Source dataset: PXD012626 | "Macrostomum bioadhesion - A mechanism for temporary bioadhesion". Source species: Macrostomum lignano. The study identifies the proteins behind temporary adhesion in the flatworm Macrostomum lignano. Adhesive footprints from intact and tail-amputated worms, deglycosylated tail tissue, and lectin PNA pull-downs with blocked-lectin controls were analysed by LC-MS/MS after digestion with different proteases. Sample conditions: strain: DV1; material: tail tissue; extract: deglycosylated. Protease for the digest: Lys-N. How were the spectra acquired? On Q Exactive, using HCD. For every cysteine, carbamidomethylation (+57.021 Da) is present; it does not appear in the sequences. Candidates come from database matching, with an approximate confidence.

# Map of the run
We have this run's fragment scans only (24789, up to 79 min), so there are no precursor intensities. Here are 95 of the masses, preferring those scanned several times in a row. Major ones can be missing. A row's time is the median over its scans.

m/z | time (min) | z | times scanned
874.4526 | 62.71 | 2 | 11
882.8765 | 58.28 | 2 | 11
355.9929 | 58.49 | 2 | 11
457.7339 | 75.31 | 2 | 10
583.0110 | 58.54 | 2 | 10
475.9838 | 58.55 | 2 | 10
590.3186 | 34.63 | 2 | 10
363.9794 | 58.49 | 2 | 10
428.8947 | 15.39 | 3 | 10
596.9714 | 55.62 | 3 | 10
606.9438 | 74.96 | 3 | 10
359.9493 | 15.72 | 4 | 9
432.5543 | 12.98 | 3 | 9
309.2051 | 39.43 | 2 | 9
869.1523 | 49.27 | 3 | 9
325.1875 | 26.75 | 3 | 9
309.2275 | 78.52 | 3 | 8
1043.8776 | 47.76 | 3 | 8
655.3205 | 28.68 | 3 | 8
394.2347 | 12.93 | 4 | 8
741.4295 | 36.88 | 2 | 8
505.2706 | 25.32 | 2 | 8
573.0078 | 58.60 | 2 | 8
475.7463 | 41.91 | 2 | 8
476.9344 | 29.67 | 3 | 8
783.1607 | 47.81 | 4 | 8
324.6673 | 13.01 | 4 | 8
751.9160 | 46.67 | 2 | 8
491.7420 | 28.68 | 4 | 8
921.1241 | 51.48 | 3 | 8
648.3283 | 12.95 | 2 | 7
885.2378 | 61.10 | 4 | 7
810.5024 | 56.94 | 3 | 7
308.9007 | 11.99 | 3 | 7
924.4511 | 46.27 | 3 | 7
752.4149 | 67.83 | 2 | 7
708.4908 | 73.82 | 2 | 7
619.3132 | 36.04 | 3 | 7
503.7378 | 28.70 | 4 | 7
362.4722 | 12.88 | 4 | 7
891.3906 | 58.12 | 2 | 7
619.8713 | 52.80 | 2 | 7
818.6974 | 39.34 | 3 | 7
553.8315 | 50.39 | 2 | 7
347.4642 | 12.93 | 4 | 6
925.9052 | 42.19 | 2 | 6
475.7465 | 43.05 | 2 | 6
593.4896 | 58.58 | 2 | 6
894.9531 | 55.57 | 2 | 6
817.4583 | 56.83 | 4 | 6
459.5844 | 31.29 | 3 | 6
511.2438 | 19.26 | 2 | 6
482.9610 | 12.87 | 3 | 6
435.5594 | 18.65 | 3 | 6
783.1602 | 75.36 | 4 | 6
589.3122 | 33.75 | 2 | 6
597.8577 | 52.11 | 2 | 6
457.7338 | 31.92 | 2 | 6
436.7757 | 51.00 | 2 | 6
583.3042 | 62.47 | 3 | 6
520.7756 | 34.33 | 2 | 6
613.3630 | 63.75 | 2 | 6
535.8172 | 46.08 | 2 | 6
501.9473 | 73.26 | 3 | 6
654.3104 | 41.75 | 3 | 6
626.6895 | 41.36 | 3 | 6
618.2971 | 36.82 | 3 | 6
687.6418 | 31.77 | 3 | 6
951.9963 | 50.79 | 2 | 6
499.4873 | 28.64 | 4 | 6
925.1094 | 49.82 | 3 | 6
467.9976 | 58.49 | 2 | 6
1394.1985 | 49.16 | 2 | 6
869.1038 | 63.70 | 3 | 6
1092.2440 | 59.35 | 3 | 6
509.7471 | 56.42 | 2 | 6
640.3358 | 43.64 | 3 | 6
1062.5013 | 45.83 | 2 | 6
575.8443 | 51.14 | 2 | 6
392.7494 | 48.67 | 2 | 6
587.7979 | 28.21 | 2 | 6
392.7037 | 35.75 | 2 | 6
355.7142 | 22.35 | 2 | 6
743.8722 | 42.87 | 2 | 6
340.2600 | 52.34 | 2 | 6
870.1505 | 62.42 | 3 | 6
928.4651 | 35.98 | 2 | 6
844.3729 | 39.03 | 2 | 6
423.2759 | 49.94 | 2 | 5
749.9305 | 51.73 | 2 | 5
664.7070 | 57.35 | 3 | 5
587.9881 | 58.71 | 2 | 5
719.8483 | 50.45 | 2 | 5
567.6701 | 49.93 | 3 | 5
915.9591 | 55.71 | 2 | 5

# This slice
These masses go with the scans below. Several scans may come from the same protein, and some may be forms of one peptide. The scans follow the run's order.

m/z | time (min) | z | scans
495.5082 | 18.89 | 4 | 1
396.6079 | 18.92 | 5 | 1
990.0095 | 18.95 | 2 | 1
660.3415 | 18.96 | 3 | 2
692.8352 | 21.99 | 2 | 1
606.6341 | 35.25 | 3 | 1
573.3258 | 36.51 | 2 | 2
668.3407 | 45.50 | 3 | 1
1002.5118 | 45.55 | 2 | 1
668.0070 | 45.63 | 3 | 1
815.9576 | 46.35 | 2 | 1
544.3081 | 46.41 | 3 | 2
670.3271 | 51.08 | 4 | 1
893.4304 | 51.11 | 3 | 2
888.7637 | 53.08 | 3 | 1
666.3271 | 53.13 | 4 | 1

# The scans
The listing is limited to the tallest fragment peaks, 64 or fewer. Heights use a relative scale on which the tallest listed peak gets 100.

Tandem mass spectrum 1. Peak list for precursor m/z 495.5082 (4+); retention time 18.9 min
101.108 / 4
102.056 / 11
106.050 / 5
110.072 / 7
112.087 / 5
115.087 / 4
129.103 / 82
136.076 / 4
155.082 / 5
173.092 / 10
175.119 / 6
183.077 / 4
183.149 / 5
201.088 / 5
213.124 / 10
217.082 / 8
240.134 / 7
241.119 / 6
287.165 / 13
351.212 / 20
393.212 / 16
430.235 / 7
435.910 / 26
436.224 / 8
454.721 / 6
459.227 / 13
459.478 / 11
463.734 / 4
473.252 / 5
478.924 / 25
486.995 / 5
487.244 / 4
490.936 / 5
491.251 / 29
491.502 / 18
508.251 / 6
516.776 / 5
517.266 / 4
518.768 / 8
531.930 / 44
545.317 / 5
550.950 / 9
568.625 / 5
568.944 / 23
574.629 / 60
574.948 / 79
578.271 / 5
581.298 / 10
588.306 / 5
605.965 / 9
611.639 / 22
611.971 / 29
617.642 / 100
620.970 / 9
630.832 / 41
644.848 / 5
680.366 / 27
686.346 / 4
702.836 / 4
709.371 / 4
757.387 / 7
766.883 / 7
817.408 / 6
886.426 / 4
Potential peptides:
#1 KEATDELRGYDRAGNRK: 99%
Source protein: Uncharacterized protein (BOX15_Mlig005470g1, A0A267GML3)
Peak annotations:
| m/z | ion |
|---|---|
| 101.108 | a1 |
| 102.056 | imm(E) |
| 112.087 | imm(R-NH3) |
| 129.103 | y1-H2O |
| 136.076 | imm(Y) |
| 240.134 | b2-H2O |
| 241.119 | b2-NH3 |
| 351.212 | y6++ |
| 430.235 | b4 |
| 435.910 | y11+++ |
| 463.734 | b8-NH3++ |
| 478.924 | y12+++ |
| 491.251 | p-NH3++++ |
| 491.502 | p-NH3++++ iso1 |
| 517.266 | y13+++ |
| 518.768 | y9++ |
| 545.317 | y5 |
| 550.950 | y14+++ |
| 574.629 | y15+++ |
| 588.306 | y10-NH3++ |
| 611.639 | b16+++ |
| 611.971 | b16+++ iso1 |
| 617.642 | y16+++ |
| 644.848 | y11-NH3++ |
| 709.371 | y12-NH3++ |
| 766.883 | y13-NH3++ |
| 817.408 | y14-NH3++ |

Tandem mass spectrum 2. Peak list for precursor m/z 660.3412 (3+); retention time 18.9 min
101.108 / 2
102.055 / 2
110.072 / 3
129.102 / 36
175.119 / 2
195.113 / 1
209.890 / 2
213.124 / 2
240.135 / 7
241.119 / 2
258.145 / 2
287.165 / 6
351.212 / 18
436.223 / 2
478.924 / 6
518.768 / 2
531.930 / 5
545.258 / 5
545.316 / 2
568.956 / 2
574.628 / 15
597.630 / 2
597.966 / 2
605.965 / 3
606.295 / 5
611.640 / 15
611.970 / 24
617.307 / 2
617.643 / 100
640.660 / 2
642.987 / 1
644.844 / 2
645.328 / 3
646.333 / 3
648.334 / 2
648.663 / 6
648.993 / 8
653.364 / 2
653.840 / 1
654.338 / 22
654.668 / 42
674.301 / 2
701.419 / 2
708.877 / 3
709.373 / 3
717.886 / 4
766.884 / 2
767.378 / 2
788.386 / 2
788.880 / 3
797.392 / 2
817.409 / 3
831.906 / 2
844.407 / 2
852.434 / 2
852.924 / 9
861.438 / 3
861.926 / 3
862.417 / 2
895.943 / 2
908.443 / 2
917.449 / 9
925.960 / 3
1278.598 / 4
Same neutral mass as scan 1, in a different charge state and at about the same time. The peaks in common include scan 1's y5, y6++, y9++, y15+++ and y16+++.
Potential peptides:
#1 KEATDELRGYDRAGNRK: 90%
Source protein: Uncharacterized protein (BOX15_Mlig005470g1, A0A267GML3)
Peak annotations:
| m/z | ion |
|---|---|
| 101.108 | a1 |
| 102.055 | imm(E) |
| 129.102 | y1-H2O |
| 240.135 | b2-H2O |
| 241.119 | b2-NH3 |
| 258.145 | b2 |
| 351.212 | y6++ |
| 518.768 | y9++ |
| 545.258 | b5 |
| 545.316 | y5 |
| 574.628 | y15+++ |
| 617.643 | y16+++ |
| 644.844 | y11-NH3++ |
| 653.364 | y11++ |
| 654.338 | p-H2O+++ |
| 654.668 | p-NH3+++ |
| 674.301 | b6 |
| 701.419 | y6 |
| 708.877 | y12-H2O++ |
| 709.373 | y12-NH3++ |
| 717.886 | y12++ |
| 766.884 | y13-NH3++ |
| 817.409 | y14-NH3++ |
| 852.434 | y15-H2O++ |
| 852.924 | y15-NH3++ |
| 861.438 | y15++ |
| 908.443 | b16-NH3++ |
| 917.449 | y16-NH3++ |
| 925.960 | y16++ |
| 1278.598 | b11 |

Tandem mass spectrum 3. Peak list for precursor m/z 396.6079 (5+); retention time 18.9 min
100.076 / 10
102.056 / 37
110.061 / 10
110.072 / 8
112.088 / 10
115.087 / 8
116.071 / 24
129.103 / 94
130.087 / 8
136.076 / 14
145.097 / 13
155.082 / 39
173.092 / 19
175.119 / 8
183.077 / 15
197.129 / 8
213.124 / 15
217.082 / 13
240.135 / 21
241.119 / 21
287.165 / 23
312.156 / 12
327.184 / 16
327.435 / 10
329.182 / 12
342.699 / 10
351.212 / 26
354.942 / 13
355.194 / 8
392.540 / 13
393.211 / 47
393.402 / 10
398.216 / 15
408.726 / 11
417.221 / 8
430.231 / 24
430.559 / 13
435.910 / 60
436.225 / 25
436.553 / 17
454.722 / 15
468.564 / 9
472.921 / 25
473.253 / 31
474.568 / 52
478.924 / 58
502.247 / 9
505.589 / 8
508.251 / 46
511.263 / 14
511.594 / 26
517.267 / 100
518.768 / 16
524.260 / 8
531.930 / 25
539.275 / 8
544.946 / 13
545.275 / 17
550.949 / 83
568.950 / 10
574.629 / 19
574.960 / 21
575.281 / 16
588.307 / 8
The same neutral mass as scan 1, at another charge and at about the same time. Shared peaks include scan 1's b4, y6++, y9++, y11+++, y12+++, y13+++, y14+++ and y15+++.
Potential peptides:
#1 KEATDELRGYDRAGNRK: 99%
Source protein: Uncharacterized protein (BOX15_Mlig005470g1, A0A267GML3)
Peak annotations:
| m/z | ion |
|---|---|
| 102.056 | imm(E) |
| 112.088 | imm(R-NH3) |
| 129.103 | y1-H2O |
| 130.087 | y1-NH3 |
| 136.076 | imm(Y) |
| 240.135 | b2-H2O |
| 241.119 | b2-NH3 |
| 312.156 | b3-NH3 |
| 329.182 | b3 |
| 342.699 | y6-NH3++ |
| 351.212 | y6++ |
| 398.216 | y10+++ |
| 408.726 | y7++ |
| 430.231 | b4 |
| 435.910 | y11+++ |
| 478.924 | y12+++ |
| 517.267 | y13+++ |
| 518.768 | y9++ |
| 550.949 | y14+++ |
| 574.629 | y15+++ |
| 574.960 | y15+++ iso1 |
| 588.307 | y10-NH3++ |

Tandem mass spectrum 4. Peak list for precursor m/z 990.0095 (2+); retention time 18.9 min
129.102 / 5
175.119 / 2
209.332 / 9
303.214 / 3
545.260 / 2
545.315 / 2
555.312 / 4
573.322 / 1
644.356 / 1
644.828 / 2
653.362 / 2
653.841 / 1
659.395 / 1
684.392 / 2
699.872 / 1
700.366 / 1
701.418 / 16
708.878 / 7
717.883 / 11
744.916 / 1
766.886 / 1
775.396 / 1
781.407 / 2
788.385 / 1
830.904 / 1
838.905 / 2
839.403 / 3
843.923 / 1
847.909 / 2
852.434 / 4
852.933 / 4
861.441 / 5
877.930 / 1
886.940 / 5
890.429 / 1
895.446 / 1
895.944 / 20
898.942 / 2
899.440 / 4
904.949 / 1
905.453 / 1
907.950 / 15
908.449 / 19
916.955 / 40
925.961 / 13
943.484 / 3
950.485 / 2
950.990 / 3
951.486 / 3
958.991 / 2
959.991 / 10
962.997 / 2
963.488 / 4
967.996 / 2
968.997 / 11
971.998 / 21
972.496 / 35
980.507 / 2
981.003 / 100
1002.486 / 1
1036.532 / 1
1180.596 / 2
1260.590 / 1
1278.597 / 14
Same neutral mass as scan 2, in a different charge state and at about the same time. Shared peaks include scan 2's b5, b11, y5, y6, y11++, y12++, y15++ and y16++.
Potential peptides:
#1 KEATDELRGYDRAGNRK: 99%
Source protein: Uncharacterized protein (BOX15_Mlig005470g1, A0A267GML3)
Peak annotations:
| m/z | ion |
|---|---|
| 129.102 | y1-H2O |
| 303.214 | y2 |
| 545.260 | b5 |
| 545.315 | y5 |
| 644.356 | y11-H2O++ |
| 653.362 | y11++ |
| 684.392 | y6-NH3 |
| 701.418 | y6 |
| 708.878 | y12-H2O++ |
| 717.883 | y12++ |
| 766.886 | y13-NH3++ |
| 775.396 | y13++ |
| 838.905 | b15++ |
| 839.403 | b15++ iso1 |
| 852.434 | y15-H2O++ |
| 852.933 | y15-NH3++ |
| 861.441 | y15++ |
| 907.950 | b16-H2O++ |
| 908.449 | b16-NH3++ |
| 916.955 | b16++ |
| 925.961 | y16++ |
| 943.484 | b8 |
| 981.003 | p-H2O++ |
| 1036.532 | y9 |
| 1260.590 | b11-H2O |
| 1278.597 | b11 |

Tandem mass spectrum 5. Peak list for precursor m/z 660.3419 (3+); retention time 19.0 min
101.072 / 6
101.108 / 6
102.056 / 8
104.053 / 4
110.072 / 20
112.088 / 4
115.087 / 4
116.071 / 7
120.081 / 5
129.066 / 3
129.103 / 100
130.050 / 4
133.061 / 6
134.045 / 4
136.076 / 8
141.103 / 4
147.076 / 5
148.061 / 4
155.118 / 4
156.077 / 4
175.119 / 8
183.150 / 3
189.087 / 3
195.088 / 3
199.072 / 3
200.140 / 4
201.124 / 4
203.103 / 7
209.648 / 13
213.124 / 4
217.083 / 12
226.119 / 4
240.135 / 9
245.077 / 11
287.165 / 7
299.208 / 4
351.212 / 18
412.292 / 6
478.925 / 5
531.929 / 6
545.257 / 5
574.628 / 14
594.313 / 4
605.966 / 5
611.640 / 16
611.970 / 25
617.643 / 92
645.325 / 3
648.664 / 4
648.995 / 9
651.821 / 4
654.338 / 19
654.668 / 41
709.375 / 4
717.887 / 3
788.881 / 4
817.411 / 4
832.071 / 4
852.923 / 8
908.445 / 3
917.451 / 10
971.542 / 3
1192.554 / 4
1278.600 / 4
Same neutral mass as scan 1, at another charge and at about the same time. The peaks in common include scan 1's y6++, y15+++ and y16+++.
Potential peptides:
#1 KEATDELRGYDRAGNRK: 60%
#2 something else: 40%
Source protein: Uncharacterized protein (BOX15_Mlig005470g1, A0A267GML3), if the peptide is right
Peak annotations:
| m/z | ion |
|---|---|
| 101.108 | a1 |
| 102.056 | imm(E) |
| 112.088 | imm(R-NH3) |
| 129.103 | y1-H2O |
| 136.076 | imm(Y) |
| 240.135 | b2-H2O |
| 351.212 | y6++ |
| 545.257 | b5 |
| 574.628 | y15+++ |
| 617.643 | y16+++ |
| 654.338 | p-H2O+++ |
| 654.668 | p-NH3+++ |
| 709.375 | y12-NH3++ |
| 717.887 | y12++ |
| 817.411 | y14-NH3++ |
| 852.923 | y15-NH3++ |
| 908.445 | b16-NH3++ |
| 917.451 | y16-NH3++ |
| 1278.600 | b11 |

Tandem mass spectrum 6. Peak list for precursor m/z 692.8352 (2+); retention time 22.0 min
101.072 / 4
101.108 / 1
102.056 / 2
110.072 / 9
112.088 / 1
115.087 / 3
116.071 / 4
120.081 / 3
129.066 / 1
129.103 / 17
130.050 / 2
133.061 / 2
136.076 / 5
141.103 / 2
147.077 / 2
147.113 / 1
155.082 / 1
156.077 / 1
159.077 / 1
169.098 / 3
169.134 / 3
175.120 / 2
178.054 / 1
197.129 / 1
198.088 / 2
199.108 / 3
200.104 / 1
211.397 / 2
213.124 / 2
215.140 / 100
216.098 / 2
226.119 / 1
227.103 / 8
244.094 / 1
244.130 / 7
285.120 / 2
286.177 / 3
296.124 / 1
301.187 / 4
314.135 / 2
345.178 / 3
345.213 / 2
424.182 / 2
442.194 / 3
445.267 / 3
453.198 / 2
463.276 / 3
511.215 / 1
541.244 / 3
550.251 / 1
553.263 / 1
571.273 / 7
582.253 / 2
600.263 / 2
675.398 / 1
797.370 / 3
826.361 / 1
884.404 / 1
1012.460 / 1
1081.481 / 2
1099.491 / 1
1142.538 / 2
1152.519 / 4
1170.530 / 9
Potential peptides:
#1 KSEPEPESQSAPV: 99%
Source protein: Uncharacterized protein (BOX15_Mlig005470g1, A0A267GML3)
Peak annotations:
| m/z | ion |
|---|---|
| 101.072 | imm(Q) |
| 101.108 | a1 |
| 102.056 | imm(E) |
| 141.103 | int AP-CO |
| 159.077 | int SA |
| 169.098 | int AP |
| 197.129 | y2-H2O |
| 198.088 | int SQ-H2O |
| 199.108 | b2-NH3 |
| 215.140 | y2 |
| 216.098 | int SQ |
| 227.103 | int EP |
| 286.177 | y3 |
| 296.124 | int SEP-H2O |
| 314.135 | int SEP |
| 345.178 | b3 |
| 442.194 | int PESQ |
| 453.198 | int EPEP |
| 541.244 | b10-H2O++ |
| 550.251 | b10++ |
| 553.263 | b5-H2O |
| 571.273 | b5 |
| 600.263 | int PESQSA |
| 797.370 | b7 |
| 884.404 | b8 |
| 1012.460 | b9 |
| 1081.481 | b10-H2O |
| 1099.491 | b10 |
| 1142.538 | a11 |
| 1152.519 | b11-H2O |
| 1170.530 | b11 |

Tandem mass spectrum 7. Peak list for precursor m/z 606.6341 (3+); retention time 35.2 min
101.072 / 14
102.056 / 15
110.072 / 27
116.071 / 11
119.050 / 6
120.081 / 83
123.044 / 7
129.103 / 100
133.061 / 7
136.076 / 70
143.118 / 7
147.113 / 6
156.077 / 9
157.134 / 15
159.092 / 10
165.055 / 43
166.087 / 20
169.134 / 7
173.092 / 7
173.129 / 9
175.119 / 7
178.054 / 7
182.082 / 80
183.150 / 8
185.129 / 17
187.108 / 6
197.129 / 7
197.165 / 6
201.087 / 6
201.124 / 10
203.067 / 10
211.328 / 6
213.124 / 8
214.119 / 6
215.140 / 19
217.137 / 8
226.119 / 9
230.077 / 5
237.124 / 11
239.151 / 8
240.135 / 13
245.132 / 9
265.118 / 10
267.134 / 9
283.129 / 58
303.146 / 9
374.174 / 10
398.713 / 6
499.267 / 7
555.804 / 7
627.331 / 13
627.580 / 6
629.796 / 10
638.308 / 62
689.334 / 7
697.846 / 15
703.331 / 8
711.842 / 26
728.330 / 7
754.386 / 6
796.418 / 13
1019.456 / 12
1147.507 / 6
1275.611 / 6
Potential peptides:
#1 KQYQGGREVNDFITY: 90%
Source protein: Uncharacterized protein (BOX15_Mlig005470g1, A0A267GML3)
Peak annotations:
| m/z | ion |
|---|---|
| 101.072 | imm(Q) |
| 102.056 | imm(E) |
| 120.081 | imm(F) |
| 136.076 | imm(Y) |
| 182.082 | y1 |
| 197.129 | int IT-H2O |
| 214.119 | int VN |
| 215.140 | int IT |
| 230.077 | int ND |
| 239.151 | b2-H2O |
| 240.135 | b2-NH3 |
| 265.118 | y2-H2O |
| 283.129 | y2 |
| 499.267 | int REVN |
| 629.796 | b11-NH3++ |
| 638.308 | b11++ |
| 703.331 | b12-NH3++ |
| 711.842 | b12++ |
| 1275.611 | b11 |

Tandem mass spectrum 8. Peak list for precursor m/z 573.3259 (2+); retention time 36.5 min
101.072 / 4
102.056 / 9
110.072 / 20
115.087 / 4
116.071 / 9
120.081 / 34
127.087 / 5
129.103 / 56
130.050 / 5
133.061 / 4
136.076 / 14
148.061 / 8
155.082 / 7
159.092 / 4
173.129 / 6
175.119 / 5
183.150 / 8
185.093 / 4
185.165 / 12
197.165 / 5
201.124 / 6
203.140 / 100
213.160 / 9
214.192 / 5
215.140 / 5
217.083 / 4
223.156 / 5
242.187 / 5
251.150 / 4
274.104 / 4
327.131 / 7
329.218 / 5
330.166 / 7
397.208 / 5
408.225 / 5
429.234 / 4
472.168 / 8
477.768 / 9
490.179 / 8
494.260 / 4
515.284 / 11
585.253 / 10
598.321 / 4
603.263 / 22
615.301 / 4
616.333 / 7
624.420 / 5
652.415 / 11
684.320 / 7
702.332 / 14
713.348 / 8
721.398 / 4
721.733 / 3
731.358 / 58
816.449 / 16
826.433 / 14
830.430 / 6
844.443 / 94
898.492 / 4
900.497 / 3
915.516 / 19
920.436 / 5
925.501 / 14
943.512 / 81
Potential peptides:
#1 KLSGETDLVIA: 99%
Source protein: Uncharacterized protein (BOX15_Mlig005470g1, A0A267GML3)
Peak annotations:
| m/z | ion |
|---|---|
| 102.056 | imm(E) |
| 173.129 | int LS-CO |
| 185.165 | int LV-CO |
| 201.124 | int LS |
| 203.140 | y2 |
| 213.160 | int LV |
| 214.192 | a2 |
| 217.083 | int TD |
| 242.187 | b2 |
| 274.104 | int SGE |
| 329.218 | b3 |
| 330.166 | int TDL |
| 429.234 | int TDLV |
| 515.284 | b5 |
| 598.321 | b6-H2O |
| 616.333 | b6 |
| 713.348 | b7-H2O |
| 731.358 | b7 |
| 816.449 | a8 |
| 826.433 | b8-H2O |
| 844.443 | b8 |
| 915.516 | a9 |
| 925.501 | b9-H2O |
| 943.512 | b9 |

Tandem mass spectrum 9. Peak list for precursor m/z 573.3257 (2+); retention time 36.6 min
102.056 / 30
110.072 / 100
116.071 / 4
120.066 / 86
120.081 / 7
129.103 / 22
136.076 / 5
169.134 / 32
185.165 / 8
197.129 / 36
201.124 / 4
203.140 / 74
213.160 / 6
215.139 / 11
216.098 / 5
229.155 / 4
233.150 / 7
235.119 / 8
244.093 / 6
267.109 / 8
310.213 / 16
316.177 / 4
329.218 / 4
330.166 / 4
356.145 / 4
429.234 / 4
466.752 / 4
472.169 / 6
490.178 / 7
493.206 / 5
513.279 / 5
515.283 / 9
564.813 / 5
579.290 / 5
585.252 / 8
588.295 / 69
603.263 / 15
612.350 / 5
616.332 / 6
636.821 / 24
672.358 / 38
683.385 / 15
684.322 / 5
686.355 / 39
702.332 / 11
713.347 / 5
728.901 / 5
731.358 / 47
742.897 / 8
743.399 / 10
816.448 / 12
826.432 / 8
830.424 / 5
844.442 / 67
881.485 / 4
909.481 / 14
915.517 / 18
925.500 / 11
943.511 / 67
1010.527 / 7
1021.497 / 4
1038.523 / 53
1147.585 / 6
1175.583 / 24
Same precursor as scan 8 and at about the same time. Recurring here: scan 8's b3, b5, b6, b7, b8, b9 and y2.
Potential peptides:
#1 KLSGETDLVIA: 99%
Source protein: Uncharacterized protein (BOX15_Mlig005470g1, A0A267GML3)
Peak annotations:
| m/z | ion |
|---|---|
| 102.056 | imm(E) |
| 203.140 | y2 |
| 329.218 | b3 |
| 330.166 | int TDL |
| 429.234 | int TDLV |
| 515.283 | b5 |
| 564.813 | p-NH3++ |
| 616.332 | b6 |
| 713.347 | b7-H2O |
| 731.358 | b7 |
| 816.448 | a8 |
| 826.432 | b8-H2O |
| 844.442 | b8 |
| 915.517 | a9 |
| 925.500 | b9-H2O |
| 943.511 | b9 |

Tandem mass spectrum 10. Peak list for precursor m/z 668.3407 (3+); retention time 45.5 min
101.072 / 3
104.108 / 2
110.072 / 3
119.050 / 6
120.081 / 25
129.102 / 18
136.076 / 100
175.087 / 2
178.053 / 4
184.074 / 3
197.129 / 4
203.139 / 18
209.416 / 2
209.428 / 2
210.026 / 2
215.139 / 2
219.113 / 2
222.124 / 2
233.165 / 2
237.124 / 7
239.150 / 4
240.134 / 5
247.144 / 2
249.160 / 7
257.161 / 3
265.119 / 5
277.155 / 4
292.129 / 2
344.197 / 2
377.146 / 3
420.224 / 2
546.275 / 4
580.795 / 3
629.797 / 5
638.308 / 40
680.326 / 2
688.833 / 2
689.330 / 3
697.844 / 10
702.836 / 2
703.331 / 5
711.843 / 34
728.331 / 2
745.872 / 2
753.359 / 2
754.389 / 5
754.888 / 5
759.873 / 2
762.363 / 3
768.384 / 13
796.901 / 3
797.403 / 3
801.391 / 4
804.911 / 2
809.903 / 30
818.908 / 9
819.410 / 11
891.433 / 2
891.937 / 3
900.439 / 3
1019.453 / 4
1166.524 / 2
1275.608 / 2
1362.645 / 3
Potential peptides:
#1 KQYQGGREVNDFITYLA selected as M+1: 99%
Source protein: Uncharacterized protein (BOX15_Mlig005470g1, A0A267GML3)
Peak annotations:
| m/z | ion |
|---|---|
| 101.072 | imm(Q) |
| 120.081 | b2-H2O++ |
| 136.076 | imm(Y) |
| 197.129 | int IT-H2O |
| 203.139 | y2 |
| 215.139 | int IT |
| 237.124 | int TY-CO |
| 239.150 | b2-H2O |
| 240.134 | b2-NH3 |
| 249.160 | int YL-CO |
| 257.161 | b2 |
| 265.119 | int TY |
| 277.155 | int YL |
| 292.129 | int QY |
| 377.146 | int NDF |
| 420.224 | b3 |
| 580.795 | b10++ |
| 629.797 | b11-NH3++ |
| 638.308 | b11++ |
| 702.836 | b12-H2O++ |
| 703.331 | b12-NH3++ |
| 711.843 | b12++ |
| 759.873 | b13-NH3++ |
| 768.384 | b13++ |
| 809.903 | b14-H2O++ |
| 818.908 | b14++ |
| 819.410 | b14++ iso1 |
| 891.433 | b15-H2O++ |
| 891.937 | b15-H2O++ iso1 |
| 900.439 | b15++ |
| 1275.608 | b11 |

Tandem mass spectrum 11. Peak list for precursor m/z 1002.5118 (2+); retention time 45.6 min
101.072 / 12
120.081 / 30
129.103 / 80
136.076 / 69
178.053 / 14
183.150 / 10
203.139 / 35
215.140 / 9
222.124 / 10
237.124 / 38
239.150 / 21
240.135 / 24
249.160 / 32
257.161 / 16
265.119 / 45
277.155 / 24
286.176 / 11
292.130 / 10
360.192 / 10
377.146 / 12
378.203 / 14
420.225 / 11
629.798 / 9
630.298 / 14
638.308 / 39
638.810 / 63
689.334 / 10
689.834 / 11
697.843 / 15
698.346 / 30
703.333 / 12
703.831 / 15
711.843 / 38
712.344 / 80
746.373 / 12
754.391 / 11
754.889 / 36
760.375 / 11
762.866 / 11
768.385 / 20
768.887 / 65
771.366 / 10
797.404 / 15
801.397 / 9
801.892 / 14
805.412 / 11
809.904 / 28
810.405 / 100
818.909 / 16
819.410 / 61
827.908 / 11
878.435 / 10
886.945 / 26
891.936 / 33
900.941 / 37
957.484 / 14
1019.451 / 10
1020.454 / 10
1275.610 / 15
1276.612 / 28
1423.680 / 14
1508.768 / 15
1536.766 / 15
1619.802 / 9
Potential peptides:
#1 KQYQGGREVNDFITYLA selected as M+2: 85%
#2 something else: 15%
Source protein: Uncharacterized protein (BOX15_Mlig005470g1, A0A267GML3)
Peak annotations:
| m/z | ion |
|---|---|
| 101.072 | imm(Q) |
| 120.081 | imm(F) |
| 136.076 | imm(Y) |
| 203.139 | y2 |
| 239.150 | b2-H2O |
| 240.135 | b2-NH3 |
| 257.161 | b2 |
| 360.192 | int ITY-H2O |
| 377.146 | int NDF |
| 378.203 | int ITY |
| 420.225 | b3 |
| 629.798 | b11-NH3++ |
| 630.298 | b11-NH3++ iso1 |
| 638.308 | b11++ |
| 638.810 | b11++ iso1 |
| 703.333 | b12-NH3++ |
| 703.831 | b12-NH3++ iso1 |
| 711.843 | b12++ |
| 712.344 | b12++ iso1 |
| 768.385 | b13++ |
| 768.887 | b13++ iso1 |
| 801.397 | b7-NH3 |
| 809.904 | b14-H2O++ |
| 810.405 | b14-H2O++ iso1 |
| 818.909 | b14++ |
| 819.410 | b14++ iso1 |
| 1275.610 | b11 |
| 1276.612 | b11 iso1 |

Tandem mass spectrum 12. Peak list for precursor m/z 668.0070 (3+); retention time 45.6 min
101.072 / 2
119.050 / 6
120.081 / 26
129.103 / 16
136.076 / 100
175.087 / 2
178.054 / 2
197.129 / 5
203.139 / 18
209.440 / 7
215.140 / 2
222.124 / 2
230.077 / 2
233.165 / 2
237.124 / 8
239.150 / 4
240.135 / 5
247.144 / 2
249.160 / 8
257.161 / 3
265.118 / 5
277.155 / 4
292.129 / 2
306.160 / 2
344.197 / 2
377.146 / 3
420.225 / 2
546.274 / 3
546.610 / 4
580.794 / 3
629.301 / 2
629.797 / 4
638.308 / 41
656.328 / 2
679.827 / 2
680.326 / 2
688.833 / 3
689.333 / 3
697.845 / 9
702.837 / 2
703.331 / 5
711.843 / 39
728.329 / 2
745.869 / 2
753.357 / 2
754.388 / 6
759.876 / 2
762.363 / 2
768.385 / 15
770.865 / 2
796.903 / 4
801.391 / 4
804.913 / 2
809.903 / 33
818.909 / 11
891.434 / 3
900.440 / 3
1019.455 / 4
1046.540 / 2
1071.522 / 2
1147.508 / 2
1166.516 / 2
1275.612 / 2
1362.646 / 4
Relative to scan 7, this peptide measures about 184.12 Da heavier. Recurring here: scan 7's b11, b11++ and b12++.
Potential peptides:
#1 KQYQGGREVNDFITYLA: 99%
Source protein: Uncharacterized protein (BOX15_Mlig005470g1, A0A267GML3)
Peak annotations:
| m/z | ion |
|---|---|
| 101.072 | imm(Q) |
| 120.081 | imm(F) |
| 136.076 | imm(Y) |
| 197.129 | int IT-H2O |
| 203.139 | y2 |
| 215.140 | int IT |
| 230.077 | int ND |
| 237.124 | int TY-CO |
| 239.150 | b2-H2O |
| 240.135 | b2-NH3 |
| 249.160 | int YL-CO |
| 257.161 | b2 |
| 265.118 | int TY |
| 277.155 | int YL |
| 292.129 | int QY |
| 377.146 | int NDF |
| 420.225 | b3 |
| 580.794 | b10++ |
| 629.301 | b11-H2O++ |
| 629.797 | b11-NH3++ |
| 638.308 | b11++ |
| 702.837 | b12-H2O++ |
| 703.331 | b12-NH3++ |
| 711.843 | b12++ |
| 759.876 | b13-NH3++ |
| 768.385 | b13++ |
| 809.903 | b14-H2O++ |
| 818.909 | b14++ |
| 891.434 | b15-H2O++ |
| 900.440 | b15++ |
| 1046.540 | b9 |
| 1275.612 | b11 |

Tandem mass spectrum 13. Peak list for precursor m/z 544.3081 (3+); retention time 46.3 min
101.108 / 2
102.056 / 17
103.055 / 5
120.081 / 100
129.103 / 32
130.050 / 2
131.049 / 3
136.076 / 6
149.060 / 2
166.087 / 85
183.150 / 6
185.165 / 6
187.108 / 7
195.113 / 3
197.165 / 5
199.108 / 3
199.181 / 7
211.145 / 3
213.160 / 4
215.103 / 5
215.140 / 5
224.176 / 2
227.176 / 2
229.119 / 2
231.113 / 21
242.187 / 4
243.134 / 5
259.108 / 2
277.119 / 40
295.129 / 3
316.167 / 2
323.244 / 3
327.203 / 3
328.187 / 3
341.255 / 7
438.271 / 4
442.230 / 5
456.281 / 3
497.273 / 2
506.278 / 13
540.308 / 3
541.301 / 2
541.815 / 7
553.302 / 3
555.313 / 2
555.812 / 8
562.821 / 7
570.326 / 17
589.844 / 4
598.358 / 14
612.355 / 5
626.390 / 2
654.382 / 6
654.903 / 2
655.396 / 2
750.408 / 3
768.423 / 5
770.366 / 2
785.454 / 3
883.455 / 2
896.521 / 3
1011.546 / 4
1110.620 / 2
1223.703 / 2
Potential peptides:
#1 KLVNDPTKDVLIEF: 99%
Source protein: Uncharacterized protein (BOX15_Mlig005470g1, A0A267GML3)
Peak annotations:
| m/z | ion |
|---|---|
| 101.108 | a1 |
| 102.056 | imm(E) |
| 120.081 | imm(F) |
| 166.087 | y1 |
| 185.165 | int LV-CO |
| 187.108 | int DV-CO |
| 199.108 | int PT |
| 199.181 | int LI-CO |
| 213.160 | int LV |
| 215.103 | int DV |
| 215.140 | int IE-CO |
| 224.176 | b2-H2O |
| 227.176 | int LI |
| 242.187 | b2 |
| 243.134 | int IE |
| 277.119 | y2-H2O |
| 295.129 | y2 |
| 323.244 | b3-H2O |
| 327.203 | int LVN |
| 328.187 | int DVL |
| 341.255 | b3 |
| 438.271 | b4-NH3 |
| 442.230 | int LVND |
| 456.281 | int KDVL |
| 497.273 | b9-H2O++ |
| 506.278 | b9++ |
| 541.301 | int PTKDV |
| 553.302 | b5-NH3 |
| 555.812 | b10++ |
| 570.326 | b5 |
| 612.355 | b11++ |
| 654.382 | int PTKDVL |
| 768.423 | b7 |
| 896.521 | b8 |
| 1011.546 | b9 |
| 1110.620 | b10 |
| 1223.703 | b11 |

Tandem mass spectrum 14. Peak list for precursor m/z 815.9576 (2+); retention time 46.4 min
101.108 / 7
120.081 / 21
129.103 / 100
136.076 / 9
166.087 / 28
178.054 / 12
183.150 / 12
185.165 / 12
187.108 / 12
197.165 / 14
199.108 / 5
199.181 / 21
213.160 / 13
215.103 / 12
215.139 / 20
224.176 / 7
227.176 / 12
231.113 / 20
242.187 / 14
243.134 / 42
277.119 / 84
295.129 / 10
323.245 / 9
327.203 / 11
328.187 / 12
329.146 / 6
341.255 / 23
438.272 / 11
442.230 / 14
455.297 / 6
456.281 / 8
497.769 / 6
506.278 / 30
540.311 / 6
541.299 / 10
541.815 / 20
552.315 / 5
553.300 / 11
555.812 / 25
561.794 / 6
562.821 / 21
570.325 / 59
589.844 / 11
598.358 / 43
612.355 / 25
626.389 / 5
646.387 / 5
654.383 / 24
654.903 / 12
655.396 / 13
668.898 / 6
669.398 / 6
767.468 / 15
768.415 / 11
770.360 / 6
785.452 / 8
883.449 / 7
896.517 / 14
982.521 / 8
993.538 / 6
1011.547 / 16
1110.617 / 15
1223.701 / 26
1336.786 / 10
Same neutral mass as scan 13, at another charge and at about the same time. Shared peaks include scan 13's b9, b9++, b10, b10++, b11, b11++, y1 and y2.
Potential peptides:
#1 KLVNDPTKDVLIEF: 99%
Source protein: Uncharacterized protein (BOX15_Mlig005470g1, A0A267GML3)
Peak annotations:
| m/z | ion |
|---|---|
| 101.108 | a1 |
| 120.081 | imm(F) |
| 166.087 | y1 |
| 185.165 | int LV-CO |
| 187.108 | int DV-CO |
| 199.108 | int PT |
| 199.181 | int LI-CO |
| 213.160 | int LV |
| 215.103 | int DV |
| 215.139 | int IE-CO |
| 224.176 | b2-H2O |
| 227.176 | int LI |
| 242.187 | b2 |
| 243.134 | int IE |
| 277.119 | y2-H2O |
| 295.129 | y2 |
| 323.245 | b3-H2O |
| 327.203 | int LVN |
| 328.187 | int DVL |
| 329.146 | int VND |
| 341.255 | b3 |
| 438.272 | b4-NH3 |
| 442.230 | int LVND |
| 455.297 | b4 |
| 456.281 | int KDVL |
| 497.769 | b9-NH3++ |
| 506.278 | b9++ |
| 541.299 | int PTKDV |
| 552.315 | b5-H2O |
| 553.300 | b5-NH3 |
| 555.812 | b10++ |
| 570.325 | b5 |
| 612.355 | b11++ |
| 654.383 | int PTKDVL |
| 668.898 | b12++ |
| 669.398 | b12++ iso1 |
| 896.517 | b8 |
| 993.538 | b9-H2O |
| 1011.547 | b9 |
| 1110.617 | b10 |
| 1223.701 | b11 |
| 1336.786 | b12 |

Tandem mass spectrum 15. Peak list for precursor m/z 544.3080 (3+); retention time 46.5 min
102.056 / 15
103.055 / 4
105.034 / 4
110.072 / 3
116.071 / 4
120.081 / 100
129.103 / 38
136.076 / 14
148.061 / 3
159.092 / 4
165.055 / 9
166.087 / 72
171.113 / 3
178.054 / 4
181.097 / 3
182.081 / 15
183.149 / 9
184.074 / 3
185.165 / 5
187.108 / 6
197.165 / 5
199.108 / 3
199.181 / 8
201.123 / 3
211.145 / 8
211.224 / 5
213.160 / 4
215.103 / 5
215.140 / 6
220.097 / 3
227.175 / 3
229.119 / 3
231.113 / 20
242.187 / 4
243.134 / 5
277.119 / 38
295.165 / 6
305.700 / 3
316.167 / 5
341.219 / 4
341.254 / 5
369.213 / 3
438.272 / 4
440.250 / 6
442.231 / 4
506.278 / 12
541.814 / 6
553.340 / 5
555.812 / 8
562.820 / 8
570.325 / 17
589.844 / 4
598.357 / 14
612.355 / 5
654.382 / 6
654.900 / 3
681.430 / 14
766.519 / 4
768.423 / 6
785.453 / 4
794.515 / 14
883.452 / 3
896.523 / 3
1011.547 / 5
Same precursor as scan 13 and at about the same time. The peaks in common include that scan's b5, b7, b8, b9, b9++, b10++, b11++ and y1.
Potential peptides:
#1 KLVNDPTKDVLIEF: 99%
Source protein: Uncharacterized protein (BOX15_Mlig005470g1, A0A267GML3)
Peak annotations:
| m/z | ion |
|---|---|
| 102.056 | imm(E) |
| 120.081 | imm(F) |
| 166.087 | y1 |
| 171.113 | int PT-CO |
| 181.097 | int PT-H2O |
| 185.165 | int LV-CO |
| 187.108 | int DV-CO |
| 199.108 | int PT |
| 199.181 | int LI-CO |
| 213.160 | int LV |
| 215.103 | int DV |
| 215.140 | int IE-CO |
| 227.175 | int LI |
| 242.187 | b2 |
| 243.134 | int IE |
| 277.119 | y2-H2O |
| 341.254 | b3 |
| 438.272 | b4-NH3 |
| 440.250 | b8-NH3++ |
| 442.231 | int LVND |
| 506.278 | b9++ |
| 555.812 | b10++ |
| 570.325 | b5 |
| 612.355 | b11++ |
| 654.382 | int PTKDVL |
| 768.423 | b7 |
| 896.523 | b8 |
| 1011.547 | b9 |

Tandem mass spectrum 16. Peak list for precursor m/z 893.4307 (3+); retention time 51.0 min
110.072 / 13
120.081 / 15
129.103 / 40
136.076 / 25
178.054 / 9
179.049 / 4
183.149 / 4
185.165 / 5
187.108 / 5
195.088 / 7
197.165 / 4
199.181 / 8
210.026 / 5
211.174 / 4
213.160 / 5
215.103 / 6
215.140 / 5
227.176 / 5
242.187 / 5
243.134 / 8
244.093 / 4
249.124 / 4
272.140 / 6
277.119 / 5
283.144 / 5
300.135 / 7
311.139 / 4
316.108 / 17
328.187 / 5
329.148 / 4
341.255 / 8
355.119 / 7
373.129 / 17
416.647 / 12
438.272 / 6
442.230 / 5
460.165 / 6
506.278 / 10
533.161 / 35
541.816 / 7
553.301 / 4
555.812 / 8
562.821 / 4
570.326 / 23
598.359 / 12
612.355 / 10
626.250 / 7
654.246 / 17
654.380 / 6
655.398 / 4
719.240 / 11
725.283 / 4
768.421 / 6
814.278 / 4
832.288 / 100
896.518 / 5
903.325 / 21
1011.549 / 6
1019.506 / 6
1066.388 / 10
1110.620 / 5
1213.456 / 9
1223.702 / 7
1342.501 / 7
Relative to scan 13, the neutral mass is about 1047.37 Da heavier. Recurring here: scan 13's b7, b8, b9, b9++, b10, b10++, b11 and b11++. Moved by the same mass: that scan's y1 to 1213.456 (y9 here), y2 to 1342.501 (y10 here).
Potential peptides:
#1 KLVNDPTKDVLIEFYAP[+15.9949]WCGHC: 90%
Source protein: Uncharacterized protein (BOX15_Mlig005470g1, A0A267GML3)
Peak annotations:
| m/z | ion |
|---|---|
| 110.072 | imm(H) |
| 120.081 | imm(F) |
| 136.076 | imm(Y) |
| 179.049 | y1 |
| 185.165 | int LV-CO |
| 187.108 | int DV-CO |
| 195.088 | int GH |
| 199.181 | int LI-CO |
| 213.160 | int LV |
| 215.103 | int DV |
| 215.140 | int IE-CO |
| 227.176 | int LI |
| 242.187 | b2 |
| 243.134 | int IE |
| 249.124 | int EF-CO |
| 272.140 | int P[+15.9949]W-CO |
| 277.119 | int EF |
| 283.144 | int FY-CO |
| 300.135 | int P[+15.9949]W |
| 311.139 | int FY |
| 316.108 | y2 |
| 328.187 | int DVL |
| 329.148 | int VND |
| 341.255 | b3 |
| 355.119 | y3-H2O |
| 373.129 | y3 |
| 416.647 | y6++ |
| 438.272 | b4-NH3 |
| 442.230 | int LVND |
| 460.165 | int P[+15.9949]WC |
| 506.278 | b9++ |
| 533.161 | y4 |
| 553.301 | b5-NH3 |
| 555.812 | b10++ |
| 570.326 | b5 |
| 612.355 | b11++ |
| 654.246 | int P[+15.9949]WCGH |
| 654.380 | int PTKDVL |
| 719.240 | y5 |
| 768.421 | b7 |
| 832.288 | y6 |
| 896.518 | b8 |
| 903.325 | y7 |
| 1011.549 | b9 |
| 1066.388 | y8 |
| 1110.620 | b10 |
| 1213.456 | y9 |
| 1223.702 | b11 |
| 1342.501 | y10 |

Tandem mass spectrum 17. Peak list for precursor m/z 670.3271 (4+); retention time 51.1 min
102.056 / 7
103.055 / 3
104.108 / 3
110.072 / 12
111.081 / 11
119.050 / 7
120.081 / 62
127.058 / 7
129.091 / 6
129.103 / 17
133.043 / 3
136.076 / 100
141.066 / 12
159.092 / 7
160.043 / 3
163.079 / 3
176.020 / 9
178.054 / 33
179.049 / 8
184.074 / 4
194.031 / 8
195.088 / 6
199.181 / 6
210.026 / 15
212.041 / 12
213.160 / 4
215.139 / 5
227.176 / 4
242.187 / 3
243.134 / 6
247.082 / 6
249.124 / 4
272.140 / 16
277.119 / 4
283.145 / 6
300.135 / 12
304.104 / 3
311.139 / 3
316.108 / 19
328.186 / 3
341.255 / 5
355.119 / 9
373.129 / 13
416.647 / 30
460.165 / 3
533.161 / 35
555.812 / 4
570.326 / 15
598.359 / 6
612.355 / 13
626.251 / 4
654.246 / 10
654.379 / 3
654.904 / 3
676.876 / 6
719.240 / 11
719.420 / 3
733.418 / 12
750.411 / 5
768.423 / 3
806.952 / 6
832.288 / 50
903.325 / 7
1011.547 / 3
Same neutral mass as scan 16, at another charge and at about the same time. Recurring here: scan 16's y1, y2, y3, y4, y5, y6, y6++ and y7.
Potential peptides:
#1 KLVNDPTKDVLIEFYAP[+15.9949]WCGHC: 90%
Source protein: Uncharacterized protein (BOX15_Mlig005470g1, A0A267GML3)
Peak annotations:
| m/z | ion |
|---|---|
| 102.056 | imm(E) |
| 110.072 | imm(H) |
| 120.081 | imm(F) |
| 133.043 | imm(C(cam)) |
| 136.076 | imm(Y) |
| 159.092 | imm(W) |
| 179.049 | y1 |
| 195.088 | int GH |
| 199.181 | int LI-CO |
| 213.160 | int LV |
| 215.139 | int IE-CO |
| 227.176 | int LI |
| 242.187 | b2 |
| 243.134 | int IE |
| 249.124 | int EF-CO |
| 272.140 | int P[+15.9949]W-CO |
| 277.119 | int EF |
| 283.145 | int FY-CO |
| 300.135 | int P[+15.9949]W |
| 311.139 | int FY |
| 316.108 | y2 |
| 328.186 | int DVL |
| 341.255 | b3 |
| 355.119 | y3-H2O |
| 373.129 | y3 |
| 416.647 | y6++ |
| 460.165 | int P[+15.9949]WC |
| 533.161 | y4 |
| 555.812 | b10++ |
| 570.326 | b5 |
| 612.355 | b11++ |
| 654.246 | int P[+15.9949]WCGH |
| 654.379 | int PTKDVL |
| 719.240 | y5 |
| 733.418 | b13++ |
| 750.411 | b7-H2O |
| 768.423 | b7 |
| 806.952 | b14++ |
| 832.288 | y6 |
| 903.325 | y7 |
| 1011.547 | b9 |

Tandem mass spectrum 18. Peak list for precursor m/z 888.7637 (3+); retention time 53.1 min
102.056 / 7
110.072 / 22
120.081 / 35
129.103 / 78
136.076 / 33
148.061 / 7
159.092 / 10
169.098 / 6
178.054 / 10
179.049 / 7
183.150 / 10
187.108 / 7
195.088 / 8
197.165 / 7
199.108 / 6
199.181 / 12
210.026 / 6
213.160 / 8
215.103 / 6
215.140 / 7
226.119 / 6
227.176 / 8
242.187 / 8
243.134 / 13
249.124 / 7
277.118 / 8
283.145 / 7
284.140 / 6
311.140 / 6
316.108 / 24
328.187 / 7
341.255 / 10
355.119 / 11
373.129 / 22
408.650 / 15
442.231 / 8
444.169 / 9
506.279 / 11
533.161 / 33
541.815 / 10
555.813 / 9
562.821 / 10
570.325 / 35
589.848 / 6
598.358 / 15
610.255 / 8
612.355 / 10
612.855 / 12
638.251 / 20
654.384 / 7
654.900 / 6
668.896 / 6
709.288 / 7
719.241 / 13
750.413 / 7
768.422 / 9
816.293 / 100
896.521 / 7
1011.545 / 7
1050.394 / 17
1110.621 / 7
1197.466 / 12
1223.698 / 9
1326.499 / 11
Potential peptides:
#1 KLVNDPTKDVLIEFYAPWCGHC selected as M+2: 90%
Source protein: Uncharacterized protein (BOX15_Mlig005470g1, A0A267GML3)
Peak annotations:
| m/z | ion |
|---|---|
| 102.056 | imm(E) |
| 110.072 | imm(H) |
| 120.081 | imm(F) |
| 136.076 | imm(Y) |
| 159.092 | imm(W) |
| 169.098 | int AP |
| 179.049 | y1 |
| 187.108 | int DV-CO |
| 195.088 | int GH |
| 199.108 | int PT |
| 199.181 | int LI-CO |
| 213.160 | int LV |
| 215.103 | int DV |
| 215.140 | int IE-CO |
| 227.176 | int LI |
| 242.187 | b2 |
| 243.134 | int IE |
| 249.124 | int EF-CO |
| 277.118 | int EF |
| 283.145 | int FY-CO |
| 284.140 | int PW |
| 311.140 | int FY |
| 316.108 | y2 |
| 328.187 | int DVL |
| 341.255 | b3 |
| 355.119 | y3-H2O |
| 373.129 | y3 |
| 408.650 | y6++ |
| 442.231 | int LVND |
| 444.169 | y7++ |
| 506.279 | b9++ |
| 533.161 | y4 |
| 555.813 | b10++ |
| 570.325 | b5 |
| 612.355 | b11++ |
| 612.855 | b11++ iso1 |
| 638.251 | int PWCGH |
| 654.384 | int PTKDVL |
| 668.896 | b12++ |
| 719.241 | y5 |
| 750.413 | b7-H2O |
| 768.422 | b7 |
| 816.293 | y6 |
| 896.521 | b8 |
| 1011.545 | b9 |
| 1050.394 | y8 |
| 1110.621 | b10 |
| 1197.466 | y9 |
| 1223.698 | b11 |
| 1326.499 | y10 |

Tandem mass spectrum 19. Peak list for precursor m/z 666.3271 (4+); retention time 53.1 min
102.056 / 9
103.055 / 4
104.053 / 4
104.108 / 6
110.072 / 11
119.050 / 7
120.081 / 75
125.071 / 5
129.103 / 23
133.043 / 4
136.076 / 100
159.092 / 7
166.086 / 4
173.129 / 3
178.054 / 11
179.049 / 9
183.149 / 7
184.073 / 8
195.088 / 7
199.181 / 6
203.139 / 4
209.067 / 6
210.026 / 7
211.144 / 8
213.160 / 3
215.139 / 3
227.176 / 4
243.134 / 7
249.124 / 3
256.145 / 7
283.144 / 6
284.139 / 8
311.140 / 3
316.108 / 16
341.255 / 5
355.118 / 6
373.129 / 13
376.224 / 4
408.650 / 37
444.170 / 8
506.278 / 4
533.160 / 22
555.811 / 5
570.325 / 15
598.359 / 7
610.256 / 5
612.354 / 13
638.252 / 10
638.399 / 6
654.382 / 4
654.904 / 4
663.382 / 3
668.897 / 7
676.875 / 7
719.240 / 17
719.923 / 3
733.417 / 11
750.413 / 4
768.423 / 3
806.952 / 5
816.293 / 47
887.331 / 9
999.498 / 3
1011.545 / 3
Relative to scan 16, this peptide measures about 15.99 Da lighter. The peaks in common include scan 16's b9++, b10++, b11++, y1, y2, y3, y4 and y5. Moved by the same mass, divided by the ion's charge: scan 16's y6 to 816.293, y6++ to 408.650, y7 to 887.331.
Potential peptides:
#1 KLVNDPTKDVLIEFYAPWCGHC: 99%
Source protein: Uncharacterized protein (BOX15_Mlig005470g1, A0A267GML3)
Peak annotations:
| m/z | ion |
|---|---|
| 102.056 | imm(E) |
| 110.072 | imm(H) |
| 120.081 | imm(F) |
| 133.043 | imm(C(cam)) |
| 136.076 | imm(Y) |
| 159.092 | imm(W) |
| 179.049 | y1 |
| 195.088 | int GH |
| 199.181 | int LI-CO |
| 213.160 | int LV |
| 215.139 | int IE-CO |
| 227.176 | int LI |
| 243.134 | int IE |
| 256.145 | int PW-CO |
| 283.144 | int FY-CO |
| 284.139 | int PW |
| 311.140 | int FY |
| 316.108 | y2 |
| 341.255 | b3 |
| 355.118 | y3-H2O |
| 373.129 | y3 |
| 408.650 | y6++ |
| 444.170 | y7++ |
| 506.278 | b9++ |
| 533.160 | y4 |
| 555.811 | b10++ |
| 570.325 | b5 |
| 612.354 | b11++ |
| 638.252 | int PWCGH |
| 654.382 | int PTKDVL |
| 668.897 | b12++ |
| 719.240 | y5 |
| 733.417 | b13++ |
| 750.413 | b7-H2O |
| 768.423 | b7 |
| 806.952 | b14++ |
| 816.293 | y6 |
| 887.331 | y7 |
| 1011.545 | b9 |

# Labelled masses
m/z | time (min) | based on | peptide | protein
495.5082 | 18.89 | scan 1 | KEATDELRGYDRAGNRK | Uncharacterized protein (A0A267GML3)
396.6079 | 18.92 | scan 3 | KEATDELRGYDRAGNRK | Uncharacterized protein (A0A267GML3)
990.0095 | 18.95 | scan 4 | KEATDELRGYDRAGNRK | Uncharacterized protein (A0A267GML3)
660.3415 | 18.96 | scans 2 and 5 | KEATDELRGYDRAGNRK | Uncharacterized protein (A0A267GML3)
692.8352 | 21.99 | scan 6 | KSEPEPESQSAPV | Uncharacterized protein (A0A267GML3)
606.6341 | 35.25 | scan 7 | KQYQGGREVNDFITY | Uncharacterized protein (A0A267GML3)
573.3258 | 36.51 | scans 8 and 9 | KLSGETDLVIA | Uncharacterized protein (A0A267GML3)
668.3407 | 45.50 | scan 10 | KQYQGGREVNDFITYLA selected as M+1 | Uncharacterized protein (A0A267GML3)
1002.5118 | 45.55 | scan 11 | KQYQGGREVNDFITYLA selected as M+2 | Uncharacterized protein (A0A267GML3)
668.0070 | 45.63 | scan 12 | KQYQGGREVNDFITYLA | Uncharacterized protein (A0A267GML3)
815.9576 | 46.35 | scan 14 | KLVNDPTKDVLIEF | Uncharacterized protein (A0A267GML3)
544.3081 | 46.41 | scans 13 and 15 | KLVNDPTKDVLIEF | Uncharacterized protein (A0A267GML3)
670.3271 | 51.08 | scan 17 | KLVNDPTKDVLIEFYAP[+15.9949]WCGHC | Uncharacterized protein (A0A267GML3)
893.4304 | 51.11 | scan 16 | KLVNDPTKDVLIEFYAP[+15.9949]WCGHC | Uncharacterized protein (A0A267GML3)
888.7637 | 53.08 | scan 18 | KLVNDPTKDVLIEFYAPWCGHC selected as M+2 | Uncharacterized protein (A0A267GML3)
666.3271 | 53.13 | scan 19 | KLVNDPTKDVLIEFYAPWCGHC | Uncharacterized protein (A0A267GML3)

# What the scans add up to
- Scans 1, 2, 3, 4, 6, 7, 8, 9, 10, 11, 12, 13, 14, 15, 16, 17, 18 and 19: 7 peptides of Uncharacterized protein (BOX15_Mlig005470g1, A0A267GML3). These scans cover residues 354-366, 376-397, 410-420 and 453-486 of its 490 residues. Scan 5 may belong here too.